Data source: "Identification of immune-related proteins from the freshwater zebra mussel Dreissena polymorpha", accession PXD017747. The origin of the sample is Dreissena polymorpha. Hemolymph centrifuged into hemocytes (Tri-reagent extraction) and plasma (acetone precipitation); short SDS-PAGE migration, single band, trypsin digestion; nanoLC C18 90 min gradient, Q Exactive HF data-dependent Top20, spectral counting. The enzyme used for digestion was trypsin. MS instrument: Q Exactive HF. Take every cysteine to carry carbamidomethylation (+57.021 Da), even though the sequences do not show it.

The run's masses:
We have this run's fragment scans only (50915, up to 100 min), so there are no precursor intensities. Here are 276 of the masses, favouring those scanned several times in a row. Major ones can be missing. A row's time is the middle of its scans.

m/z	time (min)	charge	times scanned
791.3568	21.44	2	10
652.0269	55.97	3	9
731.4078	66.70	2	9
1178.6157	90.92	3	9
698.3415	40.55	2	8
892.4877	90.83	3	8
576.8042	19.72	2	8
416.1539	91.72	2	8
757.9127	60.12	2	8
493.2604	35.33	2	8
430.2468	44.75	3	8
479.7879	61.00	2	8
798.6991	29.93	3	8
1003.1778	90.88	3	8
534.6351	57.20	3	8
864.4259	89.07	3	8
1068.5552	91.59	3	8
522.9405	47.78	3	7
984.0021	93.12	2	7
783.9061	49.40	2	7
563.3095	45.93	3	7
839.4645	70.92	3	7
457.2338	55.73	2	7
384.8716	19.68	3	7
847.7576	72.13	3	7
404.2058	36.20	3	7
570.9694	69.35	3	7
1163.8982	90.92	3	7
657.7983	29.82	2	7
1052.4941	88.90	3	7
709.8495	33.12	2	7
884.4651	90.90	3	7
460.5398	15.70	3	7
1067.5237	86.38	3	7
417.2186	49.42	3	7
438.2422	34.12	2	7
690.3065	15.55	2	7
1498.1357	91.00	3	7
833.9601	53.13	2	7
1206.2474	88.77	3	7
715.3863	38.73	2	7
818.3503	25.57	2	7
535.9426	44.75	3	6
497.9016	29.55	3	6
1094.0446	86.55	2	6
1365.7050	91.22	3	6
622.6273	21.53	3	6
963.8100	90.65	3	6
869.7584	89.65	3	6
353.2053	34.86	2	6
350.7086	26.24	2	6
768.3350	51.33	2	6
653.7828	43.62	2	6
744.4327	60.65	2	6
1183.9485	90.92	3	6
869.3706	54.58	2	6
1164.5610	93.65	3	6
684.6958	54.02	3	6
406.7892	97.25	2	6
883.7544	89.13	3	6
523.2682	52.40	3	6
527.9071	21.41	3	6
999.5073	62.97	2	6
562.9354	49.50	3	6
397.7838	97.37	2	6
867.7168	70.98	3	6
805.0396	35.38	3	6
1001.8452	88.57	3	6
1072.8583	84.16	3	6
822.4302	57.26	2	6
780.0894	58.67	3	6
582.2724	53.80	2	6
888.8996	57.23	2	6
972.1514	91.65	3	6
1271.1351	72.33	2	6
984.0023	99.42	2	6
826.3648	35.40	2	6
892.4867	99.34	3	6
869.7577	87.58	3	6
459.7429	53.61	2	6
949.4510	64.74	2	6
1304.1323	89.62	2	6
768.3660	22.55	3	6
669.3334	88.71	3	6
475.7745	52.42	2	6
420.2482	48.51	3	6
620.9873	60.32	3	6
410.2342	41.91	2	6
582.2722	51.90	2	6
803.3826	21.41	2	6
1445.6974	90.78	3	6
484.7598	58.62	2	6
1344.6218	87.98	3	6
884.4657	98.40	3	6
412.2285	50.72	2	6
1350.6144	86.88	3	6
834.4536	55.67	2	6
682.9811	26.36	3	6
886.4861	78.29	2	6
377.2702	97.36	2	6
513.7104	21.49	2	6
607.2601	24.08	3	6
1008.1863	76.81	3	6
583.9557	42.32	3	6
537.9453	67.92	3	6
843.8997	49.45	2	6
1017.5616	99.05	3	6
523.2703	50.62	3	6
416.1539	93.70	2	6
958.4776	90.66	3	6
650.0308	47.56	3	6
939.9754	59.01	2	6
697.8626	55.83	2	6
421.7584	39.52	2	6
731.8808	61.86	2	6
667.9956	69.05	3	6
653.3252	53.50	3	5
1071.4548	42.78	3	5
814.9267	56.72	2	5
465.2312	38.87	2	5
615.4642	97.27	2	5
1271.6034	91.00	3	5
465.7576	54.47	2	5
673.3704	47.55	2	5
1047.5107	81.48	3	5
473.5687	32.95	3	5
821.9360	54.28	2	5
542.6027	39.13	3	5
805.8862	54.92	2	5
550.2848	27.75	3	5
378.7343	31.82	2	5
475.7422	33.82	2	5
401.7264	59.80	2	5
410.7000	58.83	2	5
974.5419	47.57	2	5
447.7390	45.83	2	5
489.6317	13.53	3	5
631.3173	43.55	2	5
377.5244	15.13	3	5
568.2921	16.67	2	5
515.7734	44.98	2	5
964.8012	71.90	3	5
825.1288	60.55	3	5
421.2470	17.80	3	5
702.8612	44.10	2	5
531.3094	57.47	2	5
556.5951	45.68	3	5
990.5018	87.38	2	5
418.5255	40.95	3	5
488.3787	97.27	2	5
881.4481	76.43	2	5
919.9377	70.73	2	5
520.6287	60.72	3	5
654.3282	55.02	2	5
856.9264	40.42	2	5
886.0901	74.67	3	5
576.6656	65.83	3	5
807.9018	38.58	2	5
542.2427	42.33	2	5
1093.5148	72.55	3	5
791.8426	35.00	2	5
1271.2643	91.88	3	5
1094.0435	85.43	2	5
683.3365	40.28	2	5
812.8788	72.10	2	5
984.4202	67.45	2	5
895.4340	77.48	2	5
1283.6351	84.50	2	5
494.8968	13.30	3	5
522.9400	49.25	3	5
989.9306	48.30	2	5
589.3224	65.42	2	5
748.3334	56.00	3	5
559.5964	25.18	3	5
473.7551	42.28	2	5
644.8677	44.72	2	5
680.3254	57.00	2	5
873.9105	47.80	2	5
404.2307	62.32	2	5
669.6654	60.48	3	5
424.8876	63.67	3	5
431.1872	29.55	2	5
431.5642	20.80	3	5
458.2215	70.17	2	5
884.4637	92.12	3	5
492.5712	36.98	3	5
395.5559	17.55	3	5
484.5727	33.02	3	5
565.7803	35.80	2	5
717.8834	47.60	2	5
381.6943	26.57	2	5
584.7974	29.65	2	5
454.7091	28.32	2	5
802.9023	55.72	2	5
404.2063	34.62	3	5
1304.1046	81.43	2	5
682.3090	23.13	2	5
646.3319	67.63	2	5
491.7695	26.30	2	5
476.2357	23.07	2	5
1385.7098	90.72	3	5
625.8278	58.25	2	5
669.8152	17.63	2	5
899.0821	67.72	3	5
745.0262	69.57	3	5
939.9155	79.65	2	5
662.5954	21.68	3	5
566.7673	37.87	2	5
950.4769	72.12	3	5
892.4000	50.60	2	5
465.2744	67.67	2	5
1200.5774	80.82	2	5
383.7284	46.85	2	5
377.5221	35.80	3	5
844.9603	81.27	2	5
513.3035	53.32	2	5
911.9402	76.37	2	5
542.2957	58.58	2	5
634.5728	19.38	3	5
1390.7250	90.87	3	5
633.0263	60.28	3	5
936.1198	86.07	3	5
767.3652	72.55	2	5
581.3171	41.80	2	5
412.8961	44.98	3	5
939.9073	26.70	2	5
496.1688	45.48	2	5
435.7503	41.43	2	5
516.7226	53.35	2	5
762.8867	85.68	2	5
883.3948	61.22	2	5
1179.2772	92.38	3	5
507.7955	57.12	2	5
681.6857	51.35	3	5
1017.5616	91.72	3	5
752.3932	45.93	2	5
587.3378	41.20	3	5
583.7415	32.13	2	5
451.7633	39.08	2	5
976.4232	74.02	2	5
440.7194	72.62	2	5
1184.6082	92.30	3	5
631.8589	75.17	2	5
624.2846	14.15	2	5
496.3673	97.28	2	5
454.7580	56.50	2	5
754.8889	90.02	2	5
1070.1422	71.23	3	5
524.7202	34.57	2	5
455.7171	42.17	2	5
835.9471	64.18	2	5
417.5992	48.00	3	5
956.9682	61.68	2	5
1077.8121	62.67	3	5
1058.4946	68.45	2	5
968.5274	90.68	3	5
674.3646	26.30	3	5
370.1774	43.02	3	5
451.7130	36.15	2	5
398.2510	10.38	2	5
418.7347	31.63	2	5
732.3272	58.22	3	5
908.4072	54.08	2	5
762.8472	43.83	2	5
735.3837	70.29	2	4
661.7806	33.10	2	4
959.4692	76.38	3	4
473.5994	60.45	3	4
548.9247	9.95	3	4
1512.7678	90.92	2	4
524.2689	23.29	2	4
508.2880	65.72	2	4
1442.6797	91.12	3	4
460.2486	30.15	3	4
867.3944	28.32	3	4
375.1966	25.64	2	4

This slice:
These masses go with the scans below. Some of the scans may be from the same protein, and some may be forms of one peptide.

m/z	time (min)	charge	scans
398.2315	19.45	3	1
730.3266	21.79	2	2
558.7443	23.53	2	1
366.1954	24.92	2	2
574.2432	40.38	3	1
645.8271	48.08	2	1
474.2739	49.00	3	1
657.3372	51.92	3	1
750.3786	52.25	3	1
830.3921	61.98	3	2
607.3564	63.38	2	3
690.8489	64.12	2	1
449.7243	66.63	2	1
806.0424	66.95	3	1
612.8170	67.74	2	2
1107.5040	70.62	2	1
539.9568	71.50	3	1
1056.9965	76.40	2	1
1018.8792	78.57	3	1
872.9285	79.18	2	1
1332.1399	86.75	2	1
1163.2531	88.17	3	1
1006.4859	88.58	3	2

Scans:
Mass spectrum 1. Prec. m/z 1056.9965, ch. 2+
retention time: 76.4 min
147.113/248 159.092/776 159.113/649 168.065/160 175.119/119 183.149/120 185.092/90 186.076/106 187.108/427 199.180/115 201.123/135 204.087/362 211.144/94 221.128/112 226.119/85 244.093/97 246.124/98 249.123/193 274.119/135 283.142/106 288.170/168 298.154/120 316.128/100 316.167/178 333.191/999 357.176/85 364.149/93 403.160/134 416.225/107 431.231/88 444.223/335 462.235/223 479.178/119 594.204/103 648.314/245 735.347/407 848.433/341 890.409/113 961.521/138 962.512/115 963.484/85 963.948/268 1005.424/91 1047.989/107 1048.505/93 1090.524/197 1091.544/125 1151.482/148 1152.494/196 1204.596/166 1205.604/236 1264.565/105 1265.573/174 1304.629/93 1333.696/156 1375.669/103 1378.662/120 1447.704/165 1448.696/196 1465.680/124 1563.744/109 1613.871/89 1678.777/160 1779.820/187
Candidates, best first:
  SVFTDDDKN[+0.9840]EILSWEWK, probability 0.75
  none of these, probability 0.25
Source protein: Rho GDP-dissociation inhibitor (DPMN_025019, A0A9D4LPZ7), if the peptide is right
Interpreted peaks: 147.11: y1, 333.19: y2, 462.24: y3, 648.31: y4, 735.35: y5, 848.43: y6, 961.52: y7, 1205.60: y9, 1333.70: y10, 1448.70: y11, 1563.74: y12, 1678.78: y13, 1779.82: y14, 890.41: y14^2+, 963.95: y15^2+, 187.11: b2, 1152.49: b10, 1265.57: b11, 1378.66: b12, 1465.68: b13, 444.22: y3-H2O, 316.17: b3-H2O, 1005.42: b9-H2O, 159.11: a2, 1047.99: precursor-H2O^2+, 1048.51: precursor-NH3^2+, 201.12: LS internal, 221.13: FT-CO internal, 246.12: SW-CO internal, 249.12: FT internal, 274.12: SW internal, 403.16: SWE internal, 479.18: FTDD internal, 159.09: imm(W)

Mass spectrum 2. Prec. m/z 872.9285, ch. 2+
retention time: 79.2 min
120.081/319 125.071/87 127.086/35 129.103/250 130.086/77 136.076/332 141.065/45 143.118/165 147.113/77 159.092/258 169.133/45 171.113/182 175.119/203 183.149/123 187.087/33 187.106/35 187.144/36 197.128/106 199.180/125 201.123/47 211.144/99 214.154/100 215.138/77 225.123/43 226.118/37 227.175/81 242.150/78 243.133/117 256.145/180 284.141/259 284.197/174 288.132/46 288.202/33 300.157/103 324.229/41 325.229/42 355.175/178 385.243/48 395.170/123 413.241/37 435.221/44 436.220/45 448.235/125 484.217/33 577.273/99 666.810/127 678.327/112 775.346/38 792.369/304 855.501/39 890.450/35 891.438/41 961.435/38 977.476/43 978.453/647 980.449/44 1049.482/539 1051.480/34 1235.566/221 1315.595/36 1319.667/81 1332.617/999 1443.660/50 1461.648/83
Candidates, best first:
  LGIEPWAWNTECLR, probability 0.99
Source protein: Fibronectin type III-like domain-containing protein (DPMN_050007, A0A9D4HLU8)
Interpreted peaks: 175.12: y1, 288.20: y2, 448.24: y3, 577.27: y4, 678.33: y5, 792.37: y6, 978.45: y7, 1049.48: y8, 1235.57: y9, 1332.62: y10, 666.81: y10^2+, 1461.65: y11, 171.11: b2, 284.20: b3, 413.24: b4, 775.35: y6-NH3, 961.44: y7-NH3, 1315.60: y10-NH3, 1443.66: y11-H2O, 143.12: a2, 385.24: a4, 215.14: IE-CO internal, 225.12: IE-H2O internal, 243.13: IE internal, 256.15: PW-CO internal, 284.14: PW internal, 300.16: GIE internal, 355.18: PWA internal, 484.22: EPWA internal, 159.09: imm(W)

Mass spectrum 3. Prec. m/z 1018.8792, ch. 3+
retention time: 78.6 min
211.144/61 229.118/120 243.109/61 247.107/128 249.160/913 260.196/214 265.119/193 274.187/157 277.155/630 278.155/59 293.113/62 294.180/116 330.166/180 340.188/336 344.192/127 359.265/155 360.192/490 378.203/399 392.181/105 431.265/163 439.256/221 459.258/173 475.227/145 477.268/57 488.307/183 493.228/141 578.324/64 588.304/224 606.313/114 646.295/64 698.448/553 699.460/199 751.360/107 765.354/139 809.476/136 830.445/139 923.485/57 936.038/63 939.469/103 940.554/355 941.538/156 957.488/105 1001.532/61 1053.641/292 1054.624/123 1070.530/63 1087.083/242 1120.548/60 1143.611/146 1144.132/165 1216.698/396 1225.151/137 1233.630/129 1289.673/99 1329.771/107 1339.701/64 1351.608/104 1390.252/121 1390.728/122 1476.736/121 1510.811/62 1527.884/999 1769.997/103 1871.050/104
Candidates, best first:
  LYTVEYLGNMTGGKPTLYINQPIEVLK, probability 0.99
Source protein: Bleomycin hydrolase (DPMN_015176, A0A9D4ND52)
Interpreted peaks: 260.20: y2, 359.27: y3, 488.31: y4, 698.45: y6, 940.55: y8, 1053.64: y9, 1216.70: y10, 1329.77: y11, 1527.88: y13, 1770.00: y16, 1871.05: y17, 936.04: y17^2+, 1087.08: y20^2+, 1143.61: y21^2+, 1225.15: y22^2+, 1289.67: y23^2+, 277.16: b2, 378.20: b3, 477.27: b4, 606.31: b5, 939.47: b8, 809.48: y7-NH3, 360.19: b3-H2O, 459.26: b4-H2O, 588.30: b5-H2O, 751.36: b6-H2O, 1339.70: b24-H2O^2+, 249.16: a2, 211.14: PI internal, 229.12: VE internal, 243.11: NQ internal, 247.11: YT-H2O internal, 265.12: YT internal, 293.11: EY internal, 330.17: TVE internal, 340.19: PIE internal, 344.19: TGGK internal, 392.18: VEY internal, 439.26: PIEV internal, 493.23: YTVE internal

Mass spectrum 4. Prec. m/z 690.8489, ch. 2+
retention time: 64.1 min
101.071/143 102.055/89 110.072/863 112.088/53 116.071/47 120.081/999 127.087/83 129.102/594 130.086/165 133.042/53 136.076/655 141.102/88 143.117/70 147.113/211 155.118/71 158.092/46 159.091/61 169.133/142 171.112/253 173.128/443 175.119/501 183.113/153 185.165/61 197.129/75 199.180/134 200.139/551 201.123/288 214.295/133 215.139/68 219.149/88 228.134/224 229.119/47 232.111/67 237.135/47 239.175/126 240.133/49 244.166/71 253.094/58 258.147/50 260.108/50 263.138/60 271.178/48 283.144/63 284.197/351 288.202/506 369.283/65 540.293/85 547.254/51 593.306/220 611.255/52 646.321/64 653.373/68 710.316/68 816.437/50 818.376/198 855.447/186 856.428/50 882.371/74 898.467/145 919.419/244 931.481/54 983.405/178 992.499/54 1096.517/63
Candidates, best first:
  LGLLTGDVGEM[+15.9949]MK with an M+1 precursor, probability 0.45
  LGLLTGDVGEMM[+15.9949]K with an M+1 precursor, probability 0.40
Source protein: Xaa-Pro dipeptidase (DPMN_175637, A0A9D4IG83)
Interpreted peaks for the leading candidate: 147.11: y1, 611.26: y5, 710.32: y6, 882.37: y8, 983.41: y9, 1096.52: y10, 171.11: b2, 284.20: b3, 129.10: y1-H2O, 130.09: y1-NH3, 547.25: y5-CH4SO, 646.32: y6-CH4SO, 818.38: y8-CH4SO, 919.42: y9-CH4SO, 143.12: a2, 102.06: imm(E)

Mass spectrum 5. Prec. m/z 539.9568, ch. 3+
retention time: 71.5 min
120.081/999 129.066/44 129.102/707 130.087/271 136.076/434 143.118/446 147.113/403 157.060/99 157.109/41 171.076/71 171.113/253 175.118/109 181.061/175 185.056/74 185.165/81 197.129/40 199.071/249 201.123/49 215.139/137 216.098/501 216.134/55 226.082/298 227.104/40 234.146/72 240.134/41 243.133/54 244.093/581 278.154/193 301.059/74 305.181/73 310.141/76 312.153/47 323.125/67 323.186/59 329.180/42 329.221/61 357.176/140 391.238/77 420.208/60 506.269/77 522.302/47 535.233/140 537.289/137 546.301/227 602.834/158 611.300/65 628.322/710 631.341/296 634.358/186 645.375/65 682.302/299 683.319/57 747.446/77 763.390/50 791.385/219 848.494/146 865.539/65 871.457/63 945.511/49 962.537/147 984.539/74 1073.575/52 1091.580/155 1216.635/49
Candidates, best first:
  NEIGLENTLKDIMK, probability 0.99
Source protein: C1q domain-containing protein (DPMN_133673, A0A9D4JB81)
Interpreted peaks: 147.11: y1, 278.15: y2, 391.24: y3, 506.27: y4, 634.36: y5, 747.45: y6, 848.49: y7, 962.54: y8, 1091.58: y9, 602.83: y10^2+, 631.34: y11^2+, 244.09: b2, 357.18: b3, 129.10: y1-H2O, 130.09: y1-NH3, 945.51: y8-NH3, 1073.58: y9-H2O, 537.29: y9-H2O^2+, 226.08: b2-H2O, 216.10: a2, 329.18: a3

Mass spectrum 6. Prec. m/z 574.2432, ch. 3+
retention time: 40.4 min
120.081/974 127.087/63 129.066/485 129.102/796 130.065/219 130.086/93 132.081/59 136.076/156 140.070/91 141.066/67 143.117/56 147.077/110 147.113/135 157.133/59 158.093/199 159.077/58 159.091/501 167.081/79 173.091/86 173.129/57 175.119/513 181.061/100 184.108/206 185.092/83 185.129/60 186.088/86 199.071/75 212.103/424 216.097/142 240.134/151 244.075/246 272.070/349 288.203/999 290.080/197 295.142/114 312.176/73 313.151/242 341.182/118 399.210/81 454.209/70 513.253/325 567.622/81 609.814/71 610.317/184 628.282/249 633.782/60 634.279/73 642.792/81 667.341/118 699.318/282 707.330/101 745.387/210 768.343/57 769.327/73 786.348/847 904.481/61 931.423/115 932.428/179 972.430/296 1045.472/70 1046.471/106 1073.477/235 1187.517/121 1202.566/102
Candidates, best first:
  ECFPNTWSADNSHR, probability 0.99
Source protein: Bleomycin hydrolase (DPMN_015176, A0A9D4ND52)
Interpreted peaks: 175.12: y1, 312.18: y2, 399.21: y3, 513.25: y4, 628.28: y5, 699.32: y6, 786.35: y7, 972.43: y8, 1073.48: y9, 1187.52: y10, 642.79: y11^2+, 290.08: b2, 158.09: y1-NH3, 768.34: y7-H2O, 769.33: y7-NH3, 633.78: y11-H2O^2+, 634.28: y11-NH3^2+, 272.07: b2-H2O, 141.07: SA-H2O internal, 159.08: SA internal, 184.11: PN-CO internal, 212.10: PN internal, 216.10: NT internal, 295.14: PNT-H2O internal, 313.15: PNT internal, 120.08: imm(F), 159.09: imm(W)

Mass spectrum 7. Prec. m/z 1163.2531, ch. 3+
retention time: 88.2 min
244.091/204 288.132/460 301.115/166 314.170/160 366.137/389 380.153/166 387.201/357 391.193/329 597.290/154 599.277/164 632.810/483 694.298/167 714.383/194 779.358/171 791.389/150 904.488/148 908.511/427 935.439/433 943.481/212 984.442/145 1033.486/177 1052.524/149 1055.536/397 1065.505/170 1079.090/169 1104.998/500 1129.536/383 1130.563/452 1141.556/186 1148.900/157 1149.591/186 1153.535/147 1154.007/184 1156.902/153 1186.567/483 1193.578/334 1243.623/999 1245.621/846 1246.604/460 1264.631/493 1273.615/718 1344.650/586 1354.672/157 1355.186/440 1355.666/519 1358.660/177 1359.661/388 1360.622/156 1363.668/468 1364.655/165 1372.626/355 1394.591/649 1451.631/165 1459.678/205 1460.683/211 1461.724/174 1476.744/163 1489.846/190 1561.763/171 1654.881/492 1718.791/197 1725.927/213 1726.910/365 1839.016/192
Candidates, best first: no reliable match

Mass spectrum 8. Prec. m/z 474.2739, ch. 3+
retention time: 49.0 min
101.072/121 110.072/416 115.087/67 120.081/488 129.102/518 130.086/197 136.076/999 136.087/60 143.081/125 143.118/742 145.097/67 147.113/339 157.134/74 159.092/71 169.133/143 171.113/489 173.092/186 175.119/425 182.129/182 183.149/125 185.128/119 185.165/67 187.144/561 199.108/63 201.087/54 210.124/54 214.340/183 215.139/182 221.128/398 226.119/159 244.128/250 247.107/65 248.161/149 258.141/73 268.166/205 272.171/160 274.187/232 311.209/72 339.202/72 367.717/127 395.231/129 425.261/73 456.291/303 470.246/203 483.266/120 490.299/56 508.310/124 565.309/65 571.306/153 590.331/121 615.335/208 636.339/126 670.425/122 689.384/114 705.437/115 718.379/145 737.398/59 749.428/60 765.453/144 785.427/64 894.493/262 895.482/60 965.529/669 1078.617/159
Candidates, best first:
  VAATIAEEKLFTK, probability 0.99
Source protein: Xylose isomerase (DPMN_174955, A0A9D4E6C1)
Interpreted peaks: 147.11: y1, 248.16: y2, 395.23: y3, 508.31: y4, 765.45: y6, 894.49: y7, 965.53: y8, 483.27: y8^2+, 1078.62: y9, 590.33: y10^2+, 171.11: b2, 129.10: y1-H2O, 130.09: y1-NH3, 490.30: y4-H2O, 895.48: b9-H2O, 143.12: a2, 226.12: AAT-H2O internal, 244.13: AAT internal, 120.08: imm(F)

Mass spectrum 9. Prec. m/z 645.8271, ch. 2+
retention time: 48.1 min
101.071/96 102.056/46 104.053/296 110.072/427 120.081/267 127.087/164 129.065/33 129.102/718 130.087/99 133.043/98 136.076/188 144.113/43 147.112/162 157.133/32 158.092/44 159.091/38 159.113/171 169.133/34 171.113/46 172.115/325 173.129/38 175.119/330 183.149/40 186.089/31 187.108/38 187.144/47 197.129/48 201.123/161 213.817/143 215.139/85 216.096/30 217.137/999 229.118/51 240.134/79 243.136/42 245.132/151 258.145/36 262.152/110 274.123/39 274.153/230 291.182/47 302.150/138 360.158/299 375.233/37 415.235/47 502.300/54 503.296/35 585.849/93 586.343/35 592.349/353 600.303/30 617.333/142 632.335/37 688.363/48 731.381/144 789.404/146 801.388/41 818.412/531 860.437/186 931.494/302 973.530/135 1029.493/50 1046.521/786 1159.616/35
Candidates, best first:
  MIDLSNNQISR, probability 0.99
Source protein: LRRNT domain-containing protein (DPMN_130620, A0A9D4H4X0)
Interpreted peaks: 175.12: y1, 262.15: y2, 375.23: y3, 503.30: y4, 617.33: y5, 731.38: y6, 818.41: y7, 931.49: y8, 1046.52: y9, 1159.62: y10, 245.13: b2, 360.16: b3, 1029.49: b9, 158.09: y1-NH3, 600.30: y5-NH3, 801.39: y7-NH3, 217.14: a2, 173.13: LS-CO internal, 201.12: LS internal, 229.12: ID internal, 101.07: imm(Q), 104.05: imm(M)

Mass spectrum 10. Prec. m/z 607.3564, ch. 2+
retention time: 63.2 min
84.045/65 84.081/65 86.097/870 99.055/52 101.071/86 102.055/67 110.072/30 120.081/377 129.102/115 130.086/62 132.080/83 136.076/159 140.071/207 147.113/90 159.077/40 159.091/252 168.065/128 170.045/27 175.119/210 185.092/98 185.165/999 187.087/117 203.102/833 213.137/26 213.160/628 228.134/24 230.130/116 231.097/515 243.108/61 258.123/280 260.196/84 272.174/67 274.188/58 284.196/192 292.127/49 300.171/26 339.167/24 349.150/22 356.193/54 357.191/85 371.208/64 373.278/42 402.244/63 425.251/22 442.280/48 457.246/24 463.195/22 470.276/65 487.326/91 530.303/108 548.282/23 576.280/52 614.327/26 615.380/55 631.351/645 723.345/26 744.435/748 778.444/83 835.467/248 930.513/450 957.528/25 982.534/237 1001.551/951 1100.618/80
Candidates, best first:
  IVAWLTQQVR, probability 0.99
Source protein: Alpha-macroglobulin-like TED domain-containing protein (DPMN_186244, A0A9D4I809)
Interpreted peaks: 175.12: y1, 274.19: y2, 402.24: y3, 530.30: y4, 631.35: y5, 744.44: y6, 930.51: y7, 1001.55: y8, 1100.62: y9, 213.16: b2, 284.20: b3, 470.28: b4, 614.33: y5-NH3, 457.25: y7-NH3^2+, 185.17: a2, 442.28: a4, 228.13: QV internal, 230.13: AW-CO internal, 258.12: AW internal, 272.17: WL-CO internal, 300.17: WL internal, 356.19: QQV internal, 357.19: VAW internal, 371.21: AWL internal, 84.05: imm(Q-NH3), 86.10: imm(L/I), 101.07: imm(Q), 159.09: imm(W)
Further peaks fit a co-eluting peptide: TEFGYQNLLK (2+, m/z 606.82): 147.11: y1, 231.10: b2, 260.20: y2, 373.28: y3, 487.33: y4, 615.38: y5, 778.44: y6, 835.47: y7, 982.53: y8

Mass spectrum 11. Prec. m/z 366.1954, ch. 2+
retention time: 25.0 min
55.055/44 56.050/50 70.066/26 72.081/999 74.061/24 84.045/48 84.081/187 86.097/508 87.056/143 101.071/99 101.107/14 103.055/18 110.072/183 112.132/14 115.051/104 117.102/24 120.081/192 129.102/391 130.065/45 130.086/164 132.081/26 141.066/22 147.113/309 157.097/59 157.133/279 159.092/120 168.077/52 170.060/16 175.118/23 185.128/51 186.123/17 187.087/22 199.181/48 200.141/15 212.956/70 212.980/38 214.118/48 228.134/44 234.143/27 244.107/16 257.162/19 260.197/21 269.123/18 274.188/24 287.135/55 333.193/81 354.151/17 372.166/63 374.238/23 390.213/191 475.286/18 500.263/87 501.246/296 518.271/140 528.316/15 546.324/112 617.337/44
Candidates, best first:
  GGVQGWK, probability 0.99
Source protein: Sushi domain-containing protein (DPMN_100300, A0A9D4LH93)
Interpreted peaks: 147.11: y1, 333.19: y2, 390.21: y3, 518.27: y4, 617.34: y5, 115.05: b2, 214.12: b3, 129.10: y1-H2O, 130.09: y1-NH3, 500.26: y4-H2O, 501.25: y4-NH3, 87.06: a2, 186.12: a3, 157.10: GV internal, 200.14: VQ-CO internal, 228.13: VQ internal, 244.11: GW internal, 372.17: QGW internal, 72.08: imm(V), 84.05: imm(Q-NH3), 84.08: imm(K-NH3), 101.07: imm(Q), 101.11: imm(K), 159.09: imm(W)

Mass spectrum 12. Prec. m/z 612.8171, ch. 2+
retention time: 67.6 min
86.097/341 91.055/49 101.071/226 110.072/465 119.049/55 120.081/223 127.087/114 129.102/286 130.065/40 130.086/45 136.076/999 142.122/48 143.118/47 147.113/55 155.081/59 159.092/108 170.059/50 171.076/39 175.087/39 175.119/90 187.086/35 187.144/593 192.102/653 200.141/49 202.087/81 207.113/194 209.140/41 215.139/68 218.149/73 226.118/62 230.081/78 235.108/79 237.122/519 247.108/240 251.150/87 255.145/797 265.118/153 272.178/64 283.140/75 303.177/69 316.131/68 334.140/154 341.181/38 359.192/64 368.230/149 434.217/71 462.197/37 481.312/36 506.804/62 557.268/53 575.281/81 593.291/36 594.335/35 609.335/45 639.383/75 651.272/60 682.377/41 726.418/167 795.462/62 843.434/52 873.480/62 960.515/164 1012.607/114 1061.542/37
Candidates, best first:
  YTSFSGTLIHV, probability 0.99
Source protein: C1q domain-containing protein (DPMN_133673, A0A9D4JB81)
Interpreted peaks: 255.15: y2, 368.23: y3, 481.31: y4, 639.38: y6, 726.42: y7, 873.48: y8, 960.52: y9, 265.12: b2, 247.11: b2-H2O, 334.14: b3-H2O, 237.12: a2, 187.14: TL-CO internal, 207.11: SF-CO internal, 215.14: TL internal, 235.11: SF internal, 251.15: IH internal, 359.19: SGTL internal, 86.10: imm(L/I), 110.07: imm(H), 120.08: imm(F), 136.08: imm(Y)

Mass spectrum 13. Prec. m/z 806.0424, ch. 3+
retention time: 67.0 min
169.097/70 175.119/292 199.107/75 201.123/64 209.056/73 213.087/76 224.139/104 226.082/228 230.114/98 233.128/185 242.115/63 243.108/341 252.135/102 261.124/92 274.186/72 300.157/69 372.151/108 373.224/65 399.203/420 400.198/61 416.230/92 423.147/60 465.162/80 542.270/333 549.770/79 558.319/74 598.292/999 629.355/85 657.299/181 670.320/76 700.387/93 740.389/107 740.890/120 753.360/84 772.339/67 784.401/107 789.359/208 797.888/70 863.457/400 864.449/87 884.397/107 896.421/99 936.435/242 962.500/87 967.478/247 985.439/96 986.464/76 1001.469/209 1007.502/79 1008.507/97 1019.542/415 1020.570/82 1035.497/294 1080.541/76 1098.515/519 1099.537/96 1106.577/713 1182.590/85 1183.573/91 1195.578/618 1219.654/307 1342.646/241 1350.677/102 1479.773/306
Candidates, best first:
  NQETYGEDPYLSGVYAAHFVR, probability 0.99
Source protein: Fibronectin type III-like domain-containing protein (DPMN_050007, A0A9D4HLU8)
Interpreted peaks: 175.12: y1, 274.19: y2, 558.32: y4, 629.36: y5, 700.39: y6, 863.46: y7, 1019.54: y9, 1106.58: y10, 1219.65: y11, 1479.77: y13, 740.39: y13^2+, 797.89: y14^2+, 243.11: b2, 372.15: b3, 226.08: b2-NH3, 465.16: YGED internal, 740.89: y13^2+ isotope

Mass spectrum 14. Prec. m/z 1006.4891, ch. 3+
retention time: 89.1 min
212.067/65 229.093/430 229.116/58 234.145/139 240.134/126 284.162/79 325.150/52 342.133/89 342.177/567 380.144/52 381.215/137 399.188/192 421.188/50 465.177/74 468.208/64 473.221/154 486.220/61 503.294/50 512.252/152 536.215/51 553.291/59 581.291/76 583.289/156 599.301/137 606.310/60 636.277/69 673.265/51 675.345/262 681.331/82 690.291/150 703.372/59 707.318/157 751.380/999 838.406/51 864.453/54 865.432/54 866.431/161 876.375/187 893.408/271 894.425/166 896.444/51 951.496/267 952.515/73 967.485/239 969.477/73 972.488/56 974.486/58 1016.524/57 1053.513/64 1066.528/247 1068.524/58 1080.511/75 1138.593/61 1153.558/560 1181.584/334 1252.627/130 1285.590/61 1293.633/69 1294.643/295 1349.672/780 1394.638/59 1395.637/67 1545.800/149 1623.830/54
Candidates, best first:
  NNLMYAWYDLSTPVPVSDSLPAAMFSK, probability 0.99
Source protein: Sushi domain-containing protein (DPMN_100300, A0A9D4LH93)
Interpreted peaks: 234.15: y2, 381.22: y3, 512.25: y4, 583.29: y5, 751.38: y7, 864.45: y8, 951.50: y9, 1066.53: y10, 1153.56: y11, 1252.63: y12, 1349.67: y13, 675.35: y13^2+, 1545.80: y15, 229.09: b2, 342.18: b3, 473.22: b4, 636.28: b5, 707.32: b6, 893.41: b7, 972.49: y19-H2O^2+, 212.07: b2-NH3, 325.15: b3-NH3, 690.29: b6-NH3, 876.38: b7-NH3, 240.13: PAA internal, 284.16: PVS internal, 399.19: PVSD internal, 421.19: YAW internal, 465.18: WYD internal, 486.22: PVSDS internal, 536.22: AWYD internal, 599.30: PVSDSL internal

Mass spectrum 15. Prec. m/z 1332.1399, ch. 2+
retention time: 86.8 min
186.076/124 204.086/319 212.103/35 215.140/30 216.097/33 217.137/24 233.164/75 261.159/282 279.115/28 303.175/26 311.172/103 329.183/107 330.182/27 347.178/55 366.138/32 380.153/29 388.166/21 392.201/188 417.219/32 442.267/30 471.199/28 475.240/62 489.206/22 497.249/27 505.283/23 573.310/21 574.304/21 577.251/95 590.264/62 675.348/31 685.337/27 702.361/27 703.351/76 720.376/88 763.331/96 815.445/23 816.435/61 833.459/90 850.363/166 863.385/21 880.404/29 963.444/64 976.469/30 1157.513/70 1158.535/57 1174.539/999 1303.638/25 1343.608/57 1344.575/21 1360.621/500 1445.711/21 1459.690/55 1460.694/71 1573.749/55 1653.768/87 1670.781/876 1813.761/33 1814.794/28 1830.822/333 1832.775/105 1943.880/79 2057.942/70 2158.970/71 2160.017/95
Candidates, best first:
  IFMITNLCPNVWPNLSWCNQR, probability 0.99
Source protein: Cellulase (DPMN_050895, A0A9D4HNF6)
Interpreted peaks: 303.18: y2, 417.22: y3, 577.25: y4, 763.33: y5, 850.36: y6, 963.44: y7, 1174.54: y9, 1360.62: y10, 1459.69: y11, 1573.75: y12, 1670.78: y13, 1830.82: y14, 1943.88: y15, 2057.94: y16, 2158.97: y17, 261.16: b2, 392.20: b3, 505.28: b4, 720.38: b6, 833.46: b7, 1303.64: b11, 1157.51: y9-NH3, 1343.61: y10-NH3, 1653.77: y13-NH3, 702.36: b6-H2O, 703.35: b6-NH3, 815.45: b7-H2O, 816.44: b7-NH3, 976.47: b8-NH3, 233.16: a2, 212.10: PN internal, 215.14: IT internal, 216.10: TN internal, 279.12: FM internal, 311.17: PNV internal, 329.18: ITN internal, 388.17: NLC internal, 442.27: ITNL internal, 471.20: CPNV internal, 497.25: PNVW internal, 1460.69: y11 isotope

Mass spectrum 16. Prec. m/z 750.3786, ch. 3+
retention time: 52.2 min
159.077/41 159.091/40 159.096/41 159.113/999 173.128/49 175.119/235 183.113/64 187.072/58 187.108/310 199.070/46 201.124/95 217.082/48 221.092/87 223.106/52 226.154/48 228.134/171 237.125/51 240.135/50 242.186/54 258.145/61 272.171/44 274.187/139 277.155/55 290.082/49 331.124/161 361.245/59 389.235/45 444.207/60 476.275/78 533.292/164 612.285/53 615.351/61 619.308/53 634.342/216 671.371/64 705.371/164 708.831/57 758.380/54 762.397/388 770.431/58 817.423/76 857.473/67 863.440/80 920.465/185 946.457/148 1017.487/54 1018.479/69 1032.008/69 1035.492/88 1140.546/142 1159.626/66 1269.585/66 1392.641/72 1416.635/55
Candidates, best first:
  SVSENLKVVEEDGTGATGSLEK, probability 0.99
Source protein: non-specific serine/threonine protein kinase (DPMN_097458, A0A9D4LBT6)
Interpreted peaks: 389.24: y3, 476.28: y4, 533.29: y5, 634.34: y6, 705.37: y7, 762.40: y8, 863.44: y9, 920.47: y10, 1035.49: y11, 1392.64: y14, 1032.01: y20^2+, 187.11: b2, 857.47: b8, 258.15: y2-H2O, 1017.49: y11-H2O, 1018.48: y11-NH3, 159.11: a2, 159.08: GT internal, 173.13: SL-CO internal, 183.11: SL-H2O internal, 199.07: SE-H2O internal, 201.12: SL internal, 217.08: SE internal, 228.13: NL internal, 242.19: LK internal, 331.12: SEN internal, 444.21: SENL internal

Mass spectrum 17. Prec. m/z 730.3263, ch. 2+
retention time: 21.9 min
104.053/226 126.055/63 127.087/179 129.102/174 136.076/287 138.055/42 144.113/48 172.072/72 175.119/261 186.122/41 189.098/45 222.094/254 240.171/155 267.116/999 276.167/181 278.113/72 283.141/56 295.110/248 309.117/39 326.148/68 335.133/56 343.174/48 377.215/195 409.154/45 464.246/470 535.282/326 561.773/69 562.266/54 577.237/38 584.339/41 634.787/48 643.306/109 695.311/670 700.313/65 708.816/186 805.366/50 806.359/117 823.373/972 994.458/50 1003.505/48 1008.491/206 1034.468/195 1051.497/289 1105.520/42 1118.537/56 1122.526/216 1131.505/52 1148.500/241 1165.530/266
Candidates, best first:
  MYNGK[+43.0058]QCASTTR, probability 0.90
Source protein: Cellulase (DPMN_050895, A0A9D4HNF6)
Interpreted peaks: 175.12: y1, 276.17: y2, 377.22: y3, 464.25: y4, 535.28: y5, 695.31: y6, 823.37: y7, 1051.50: y9, 1165.53: y10, 295.11: b2, 409.15: b3, 805.37: y7-H2O, 1034.47: y9-NH3, 1148.50: y10-NH3, 267.12: a2, 172.07: NG internal, 278.11: YN internal, 335.13: YNG internal, 343.17: NGK[+43.0058] internal, 104.05: imm(M), 136.08: imm(Y)

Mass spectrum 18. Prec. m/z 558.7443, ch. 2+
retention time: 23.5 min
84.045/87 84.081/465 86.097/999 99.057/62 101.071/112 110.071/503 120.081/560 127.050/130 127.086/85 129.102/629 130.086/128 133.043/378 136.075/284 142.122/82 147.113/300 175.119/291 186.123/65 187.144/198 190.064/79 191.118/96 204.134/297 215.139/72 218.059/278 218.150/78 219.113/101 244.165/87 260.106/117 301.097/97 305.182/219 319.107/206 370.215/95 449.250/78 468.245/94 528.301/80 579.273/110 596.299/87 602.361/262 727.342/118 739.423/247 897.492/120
Candidates, best first:
  CGTAMQYTGK, probability 0.99
Source protein: Uncharacterized protein (DPMN_054019, A0A9D4CN70)
Interpreted peaks: 147.11: y1, 204.13: y2, 305.18: y3, 468.25: y4, 596.30: y5, 727.34: y6, 218.06: b2, 319.11: b3, 129.10: y1-H2O, 130.09: y1-NH3, 186.12: y2-H2O, 579.27: y5-NH3, 301.10: b3-H2O, 133.04: a1, 190.06: a2, 84.05: imm(Q-NH3), 84.08: imm(K-NH3), 101.07: imm(Q), 136.08: imm(Y)

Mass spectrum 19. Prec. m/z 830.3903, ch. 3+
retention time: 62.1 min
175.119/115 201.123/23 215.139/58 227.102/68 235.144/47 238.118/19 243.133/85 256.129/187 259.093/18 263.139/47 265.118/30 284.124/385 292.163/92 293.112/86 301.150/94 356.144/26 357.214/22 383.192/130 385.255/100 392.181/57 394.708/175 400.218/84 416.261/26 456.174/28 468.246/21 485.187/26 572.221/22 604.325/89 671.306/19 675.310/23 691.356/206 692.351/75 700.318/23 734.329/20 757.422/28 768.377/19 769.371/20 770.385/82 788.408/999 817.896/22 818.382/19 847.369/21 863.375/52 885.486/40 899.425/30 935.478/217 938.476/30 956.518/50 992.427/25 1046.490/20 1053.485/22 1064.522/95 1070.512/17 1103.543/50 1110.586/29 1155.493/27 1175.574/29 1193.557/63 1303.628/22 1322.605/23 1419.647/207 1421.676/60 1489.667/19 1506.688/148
Candidates, best first:
  K[+43.0058]EVYEYKSPEEEFPSGMLQR, probability 0.60
  [+43.0058]-KEVYEYKSPEEEFPSGMLQR, probability 0.30
Source protein: Rho GDP-dissociation inhibitor (DPMN_025019, A0A9D4LPZ7)
Interpreted peaks for the leading candidate: 175.12: y1, 416.26: y3, 604.33: y5, 691.36: y6, 788.41: y7, 394.71: y7^2+, 935.48: y8, 468.25: y8^2+, 1064.52: y9, 1193.56: y10, 1322.61: y11, 1419.65: y12, 1506.69: y13, 817.90: y14^2+, 899.43: y15^2+, 301.15: b2, 400.22: b3, 1070.51: b8, 1489.67: y13-NH3, 284.12: b2-NH3, 383.19: b3-NH3, 1053.49: b8-NH3, 227.10: PE internal, 235.14: VY-CO internal, 259.09: EE internal, 263.14: VY internal, 265.12: YE-CO internal, 292.16: YK internal, 293.11: YE internal, 356.14: PEE internal, 392.18: EVY internal, 456.17: YEY internal, 485.19: PEEE internal

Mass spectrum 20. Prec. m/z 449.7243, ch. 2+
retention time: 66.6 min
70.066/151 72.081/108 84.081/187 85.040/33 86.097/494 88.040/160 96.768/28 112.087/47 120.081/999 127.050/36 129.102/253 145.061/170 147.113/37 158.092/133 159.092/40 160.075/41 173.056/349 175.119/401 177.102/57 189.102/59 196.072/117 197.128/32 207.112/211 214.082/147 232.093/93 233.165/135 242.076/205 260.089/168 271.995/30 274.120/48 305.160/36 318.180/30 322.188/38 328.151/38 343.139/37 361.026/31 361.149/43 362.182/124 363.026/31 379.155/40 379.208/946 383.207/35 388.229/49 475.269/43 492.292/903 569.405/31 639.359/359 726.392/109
Candidates, best first:
  DGSFLGFR, probability 0.99
Source protein: non-specific serine/threonine protein kinase (DPMN_097458, A0A9D4LBT6)
Interpreted peaks: 175.12: y1, 322.19: y2, 379.21: y3, 492.29: y4, 639.36: y5, 726.39: y6, 173.06: b2, 260.09: b3, 158.09: y1-NH3, 305.16: y2-NH3, 362.18: y3-NH3, 475.27: y4-NH3, 383.21: y7-H2O^2+, 242.08: b3-H2O, 88.04: a1, 145.06: a2, 232.09: a3, 318.18: FLG internal, 86.10: imm(L/I), 112.09: imm(R-NH3), 120.08: imm(F)

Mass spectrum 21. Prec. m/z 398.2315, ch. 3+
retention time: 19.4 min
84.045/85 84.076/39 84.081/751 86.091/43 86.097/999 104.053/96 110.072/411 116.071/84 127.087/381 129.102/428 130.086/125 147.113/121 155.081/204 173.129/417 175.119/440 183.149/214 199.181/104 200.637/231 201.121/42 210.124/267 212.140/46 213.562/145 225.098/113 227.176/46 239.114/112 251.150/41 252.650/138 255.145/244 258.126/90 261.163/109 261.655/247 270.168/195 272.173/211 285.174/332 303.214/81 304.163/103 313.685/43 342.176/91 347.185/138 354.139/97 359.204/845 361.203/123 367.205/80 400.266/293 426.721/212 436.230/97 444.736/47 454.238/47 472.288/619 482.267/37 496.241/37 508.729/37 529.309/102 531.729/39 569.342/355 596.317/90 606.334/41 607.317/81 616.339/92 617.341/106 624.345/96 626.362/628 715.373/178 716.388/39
Candidates, best first:
  KTHSIGPISPR, probability 0.99
Source protein: Bleomycin hydrolase (DPMN_015176, A0A9D4ND52)
Interpreted peaks: 175.12: y1, 272.17: y2, 359.20: y3, 472.29: y4, 569.34: y5, 285.17: y5^2+, 626.36: y6, 313.69: y6^2+, 367.21: b3, 454.24: b4, 624.35: b6, 361.20: b7^2+, 255.15: y2-NH3, 342.18: y3-NH3, 212.14: b2-H2O, 436.23: b4-H2O, 606.33: b6-H2O, 607.32: b6-NH3, 304.16: b6-NH3^2+, 127.09: GP-CO internal, 155.08: GP internal, 173.13: SI-CO internal, 201.12: SI internal, 225.10: HS internal, 239.11: TH internal, 84.08: imm(K-NH3), 86.10: imm(L/I), 110.07: imm(H)

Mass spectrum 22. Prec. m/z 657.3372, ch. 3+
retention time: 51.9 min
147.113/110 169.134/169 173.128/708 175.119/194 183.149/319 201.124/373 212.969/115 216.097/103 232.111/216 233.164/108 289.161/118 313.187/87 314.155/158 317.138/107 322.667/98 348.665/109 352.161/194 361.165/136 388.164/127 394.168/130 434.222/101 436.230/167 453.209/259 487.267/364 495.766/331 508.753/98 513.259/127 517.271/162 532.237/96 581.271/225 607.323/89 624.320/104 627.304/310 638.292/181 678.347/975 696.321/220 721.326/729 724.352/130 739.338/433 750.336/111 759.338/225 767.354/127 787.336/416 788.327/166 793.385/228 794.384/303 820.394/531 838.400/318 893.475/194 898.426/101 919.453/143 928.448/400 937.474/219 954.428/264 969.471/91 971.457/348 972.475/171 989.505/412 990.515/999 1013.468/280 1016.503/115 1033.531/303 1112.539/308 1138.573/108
Candidates, best first: unassigned

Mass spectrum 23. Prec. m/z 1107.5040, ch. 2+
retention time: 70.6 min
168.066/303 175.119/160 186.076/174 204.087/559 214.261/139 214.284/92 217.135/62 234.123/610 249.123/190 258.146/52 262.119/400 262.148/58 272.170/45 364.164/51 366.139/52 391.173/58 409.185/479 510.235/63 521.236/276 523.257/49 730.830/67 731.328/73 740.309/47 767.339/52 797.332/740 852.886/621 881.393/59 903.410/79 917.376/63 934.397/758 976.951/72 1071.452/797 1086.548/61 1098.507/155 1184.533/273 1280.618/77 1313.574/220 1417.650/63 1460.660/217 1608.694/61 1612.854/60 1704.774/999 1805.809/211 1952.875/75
Candidates, best first:
  NFFTPFFEIHHGGCGGFSR, probability 0.99
Source protein: Sushi domain-containing protein (DPMN_100300, A0A9D4LH93)
Interpreted peaks: 175.12: y1, 262.15: y2, 523.26: y5, 740.31: y7, 797.33: y8, 934.40: y9, 1071.45: y10, 1184.53: y11, 1313.57: y12, 1460.66: y13, 730.83: y13^2+, 1704.77: y15, 852.89: y15^2+, 976.95: y17^2+, 262.12: b2, 409.19: b3, 510.24: b4, 1280.62: b10, 1417.65: b11, 1805.81: b16, 903.41: b16^2+, 1952.88: b17, 917.38: y9-NH3, 391.17: b3-H2O, 234.12: a2, 1098.51: precursor-H2O^2+, 249.12: FT internal, 521.24: PFFE internal, 731.33: y13^2+ isotope

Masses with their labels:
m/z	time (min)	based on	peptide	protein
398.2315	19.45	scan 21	KTHSIGPISPR	Bleomycin hydrolase (A0A9D4ND52)
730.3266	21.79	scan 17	MYNGK[+43.0058]QCASTTR	Cellulase (A0A9D4HNF6)
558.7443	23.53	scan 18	CGTAMQYTGK	Uncharacterized protein (A0A9D4CN70)
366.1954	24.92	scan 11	GGVQGWK	Sushi domain-containing protein (A0A9D4LH93)
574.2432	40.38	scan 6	ECFPNTWSADNSHR	Bleomycin hydrolase (A0A9D4ND52)
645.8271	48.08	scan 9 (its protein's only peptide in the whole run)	MIDLSNNQISR	LRRNT domain-containing protein (A0A9D4H4X0) (rests on one peptide)
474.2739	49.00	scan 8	VAATIAEEKLFTK	Xylose isomerase (A0A9D4E6C1)
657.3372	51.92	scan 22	unassigned	-
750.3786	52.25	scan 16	SVSENLKVVEEDGTGATGSLEK	non-specific serine/threonine protein kinase (A0A9D4LBT6)
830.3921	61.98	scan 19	K[+43.0058]EVYEYKSPEEEFPSGMLQR (site uncertain)	Rho GDP-dissociation inhibitor (A0A9D4LPZ7)
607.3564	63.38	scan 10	IVAWLTQQVR	Alpha-macroglobulin-like TED domain-containing protein (A0A9D4I809)
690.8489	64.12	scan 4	LGLLTGDVGEM[+15.9949]MK with an M+1 precursor (site uncertain)	Xaa-Pro dipeptidase (A0A9D4IG83)
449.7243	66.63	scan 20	DGSFLGFR	non-specific serine/threonine protein kinase (A0A9D4LBT6)
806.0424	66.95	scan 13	NQETYGEDPYLSGVYAAHFVR	Fibronectin type III-like domain-containing protein (A0A9D4HLU8)
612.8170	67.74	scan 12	YTSFSGTLIHV	C1q domain-containing protein (A0A9D4JB81)
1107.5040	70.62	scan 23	NFFTPFFEIHHGGCGGFSR	Sushi domain-containing protein (A0A9D4LH93)
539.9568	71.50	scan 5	NEIGLENTLKDIMK	C1q domain-containing protein (A0A9D4JB81)
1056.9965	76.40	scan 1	SVFTDDDKN[+0.9840]EILSWEWK (uncertain)	Rho GDP-dissociation inhibitor (A0A9D4LPZ7), if the peptide is right
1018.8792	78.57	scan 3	LYTVEYLGNMTGGKPTLYINQPIEVLK	Bleomycin hydrolase (A0A9D4ND52)
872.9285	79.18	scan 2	LGIEPWAWNTECLR	Fibronectin type III-like domain-containing protein (A0A9D4HLU8)
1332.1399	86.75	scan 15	IFMITNLCPNVWPNLSWCNQR	Cellulase (A0A9D4HNF6)
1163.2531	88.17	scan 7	unassigned	-
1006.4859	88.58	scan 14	NNLMYAWYDLSTPVPVSDSLPAAMFSK	Sushi domain-containing protein (A0A9D4LH93)

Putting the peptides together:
- Scans 2 and 13: 2 peptides of Fibronectin type III-like domain-containing protein (DPMN_050007, A0A9D4HLU8). These scans cover residues 66-79 and 153-173 of its 738 residues.
- Scans 3, 6 and 21: 3 peptides of Bleomycin hydrolase (DPMN_015176, A0A9D4ND52). These scans cover residues 163-176, 252-262 and 295-321 of its 467 residues.
- Scans 5 and 12: 2 peptides of C1q domain-containing protein (DPMN_133673, A0A9D4JB81). These scans cover residues 44-57 and 280-290 of its 290 residues.
- Scans 11, 14 and 23: 3 peptides of Sushi domain-containing protein (DPMN_100300, A0A9D4LH93). These scans cover residues 213-231, 434-440 and 478-504 of its 611 residues.
- Scans 15 and 17: 2 peptides of Cellulase (DPMN_050895, A0A9D4HNF6). These scans cover residues 29-40 and 115-135 of its 206 residues.
- Scans 16 and 20: 2 peptides of non-specific serine/threonine protein kinase (DPMN_097458, A0A9D4LBT6). These scans cover residues 35-42 and 106-127 of its 486 residues.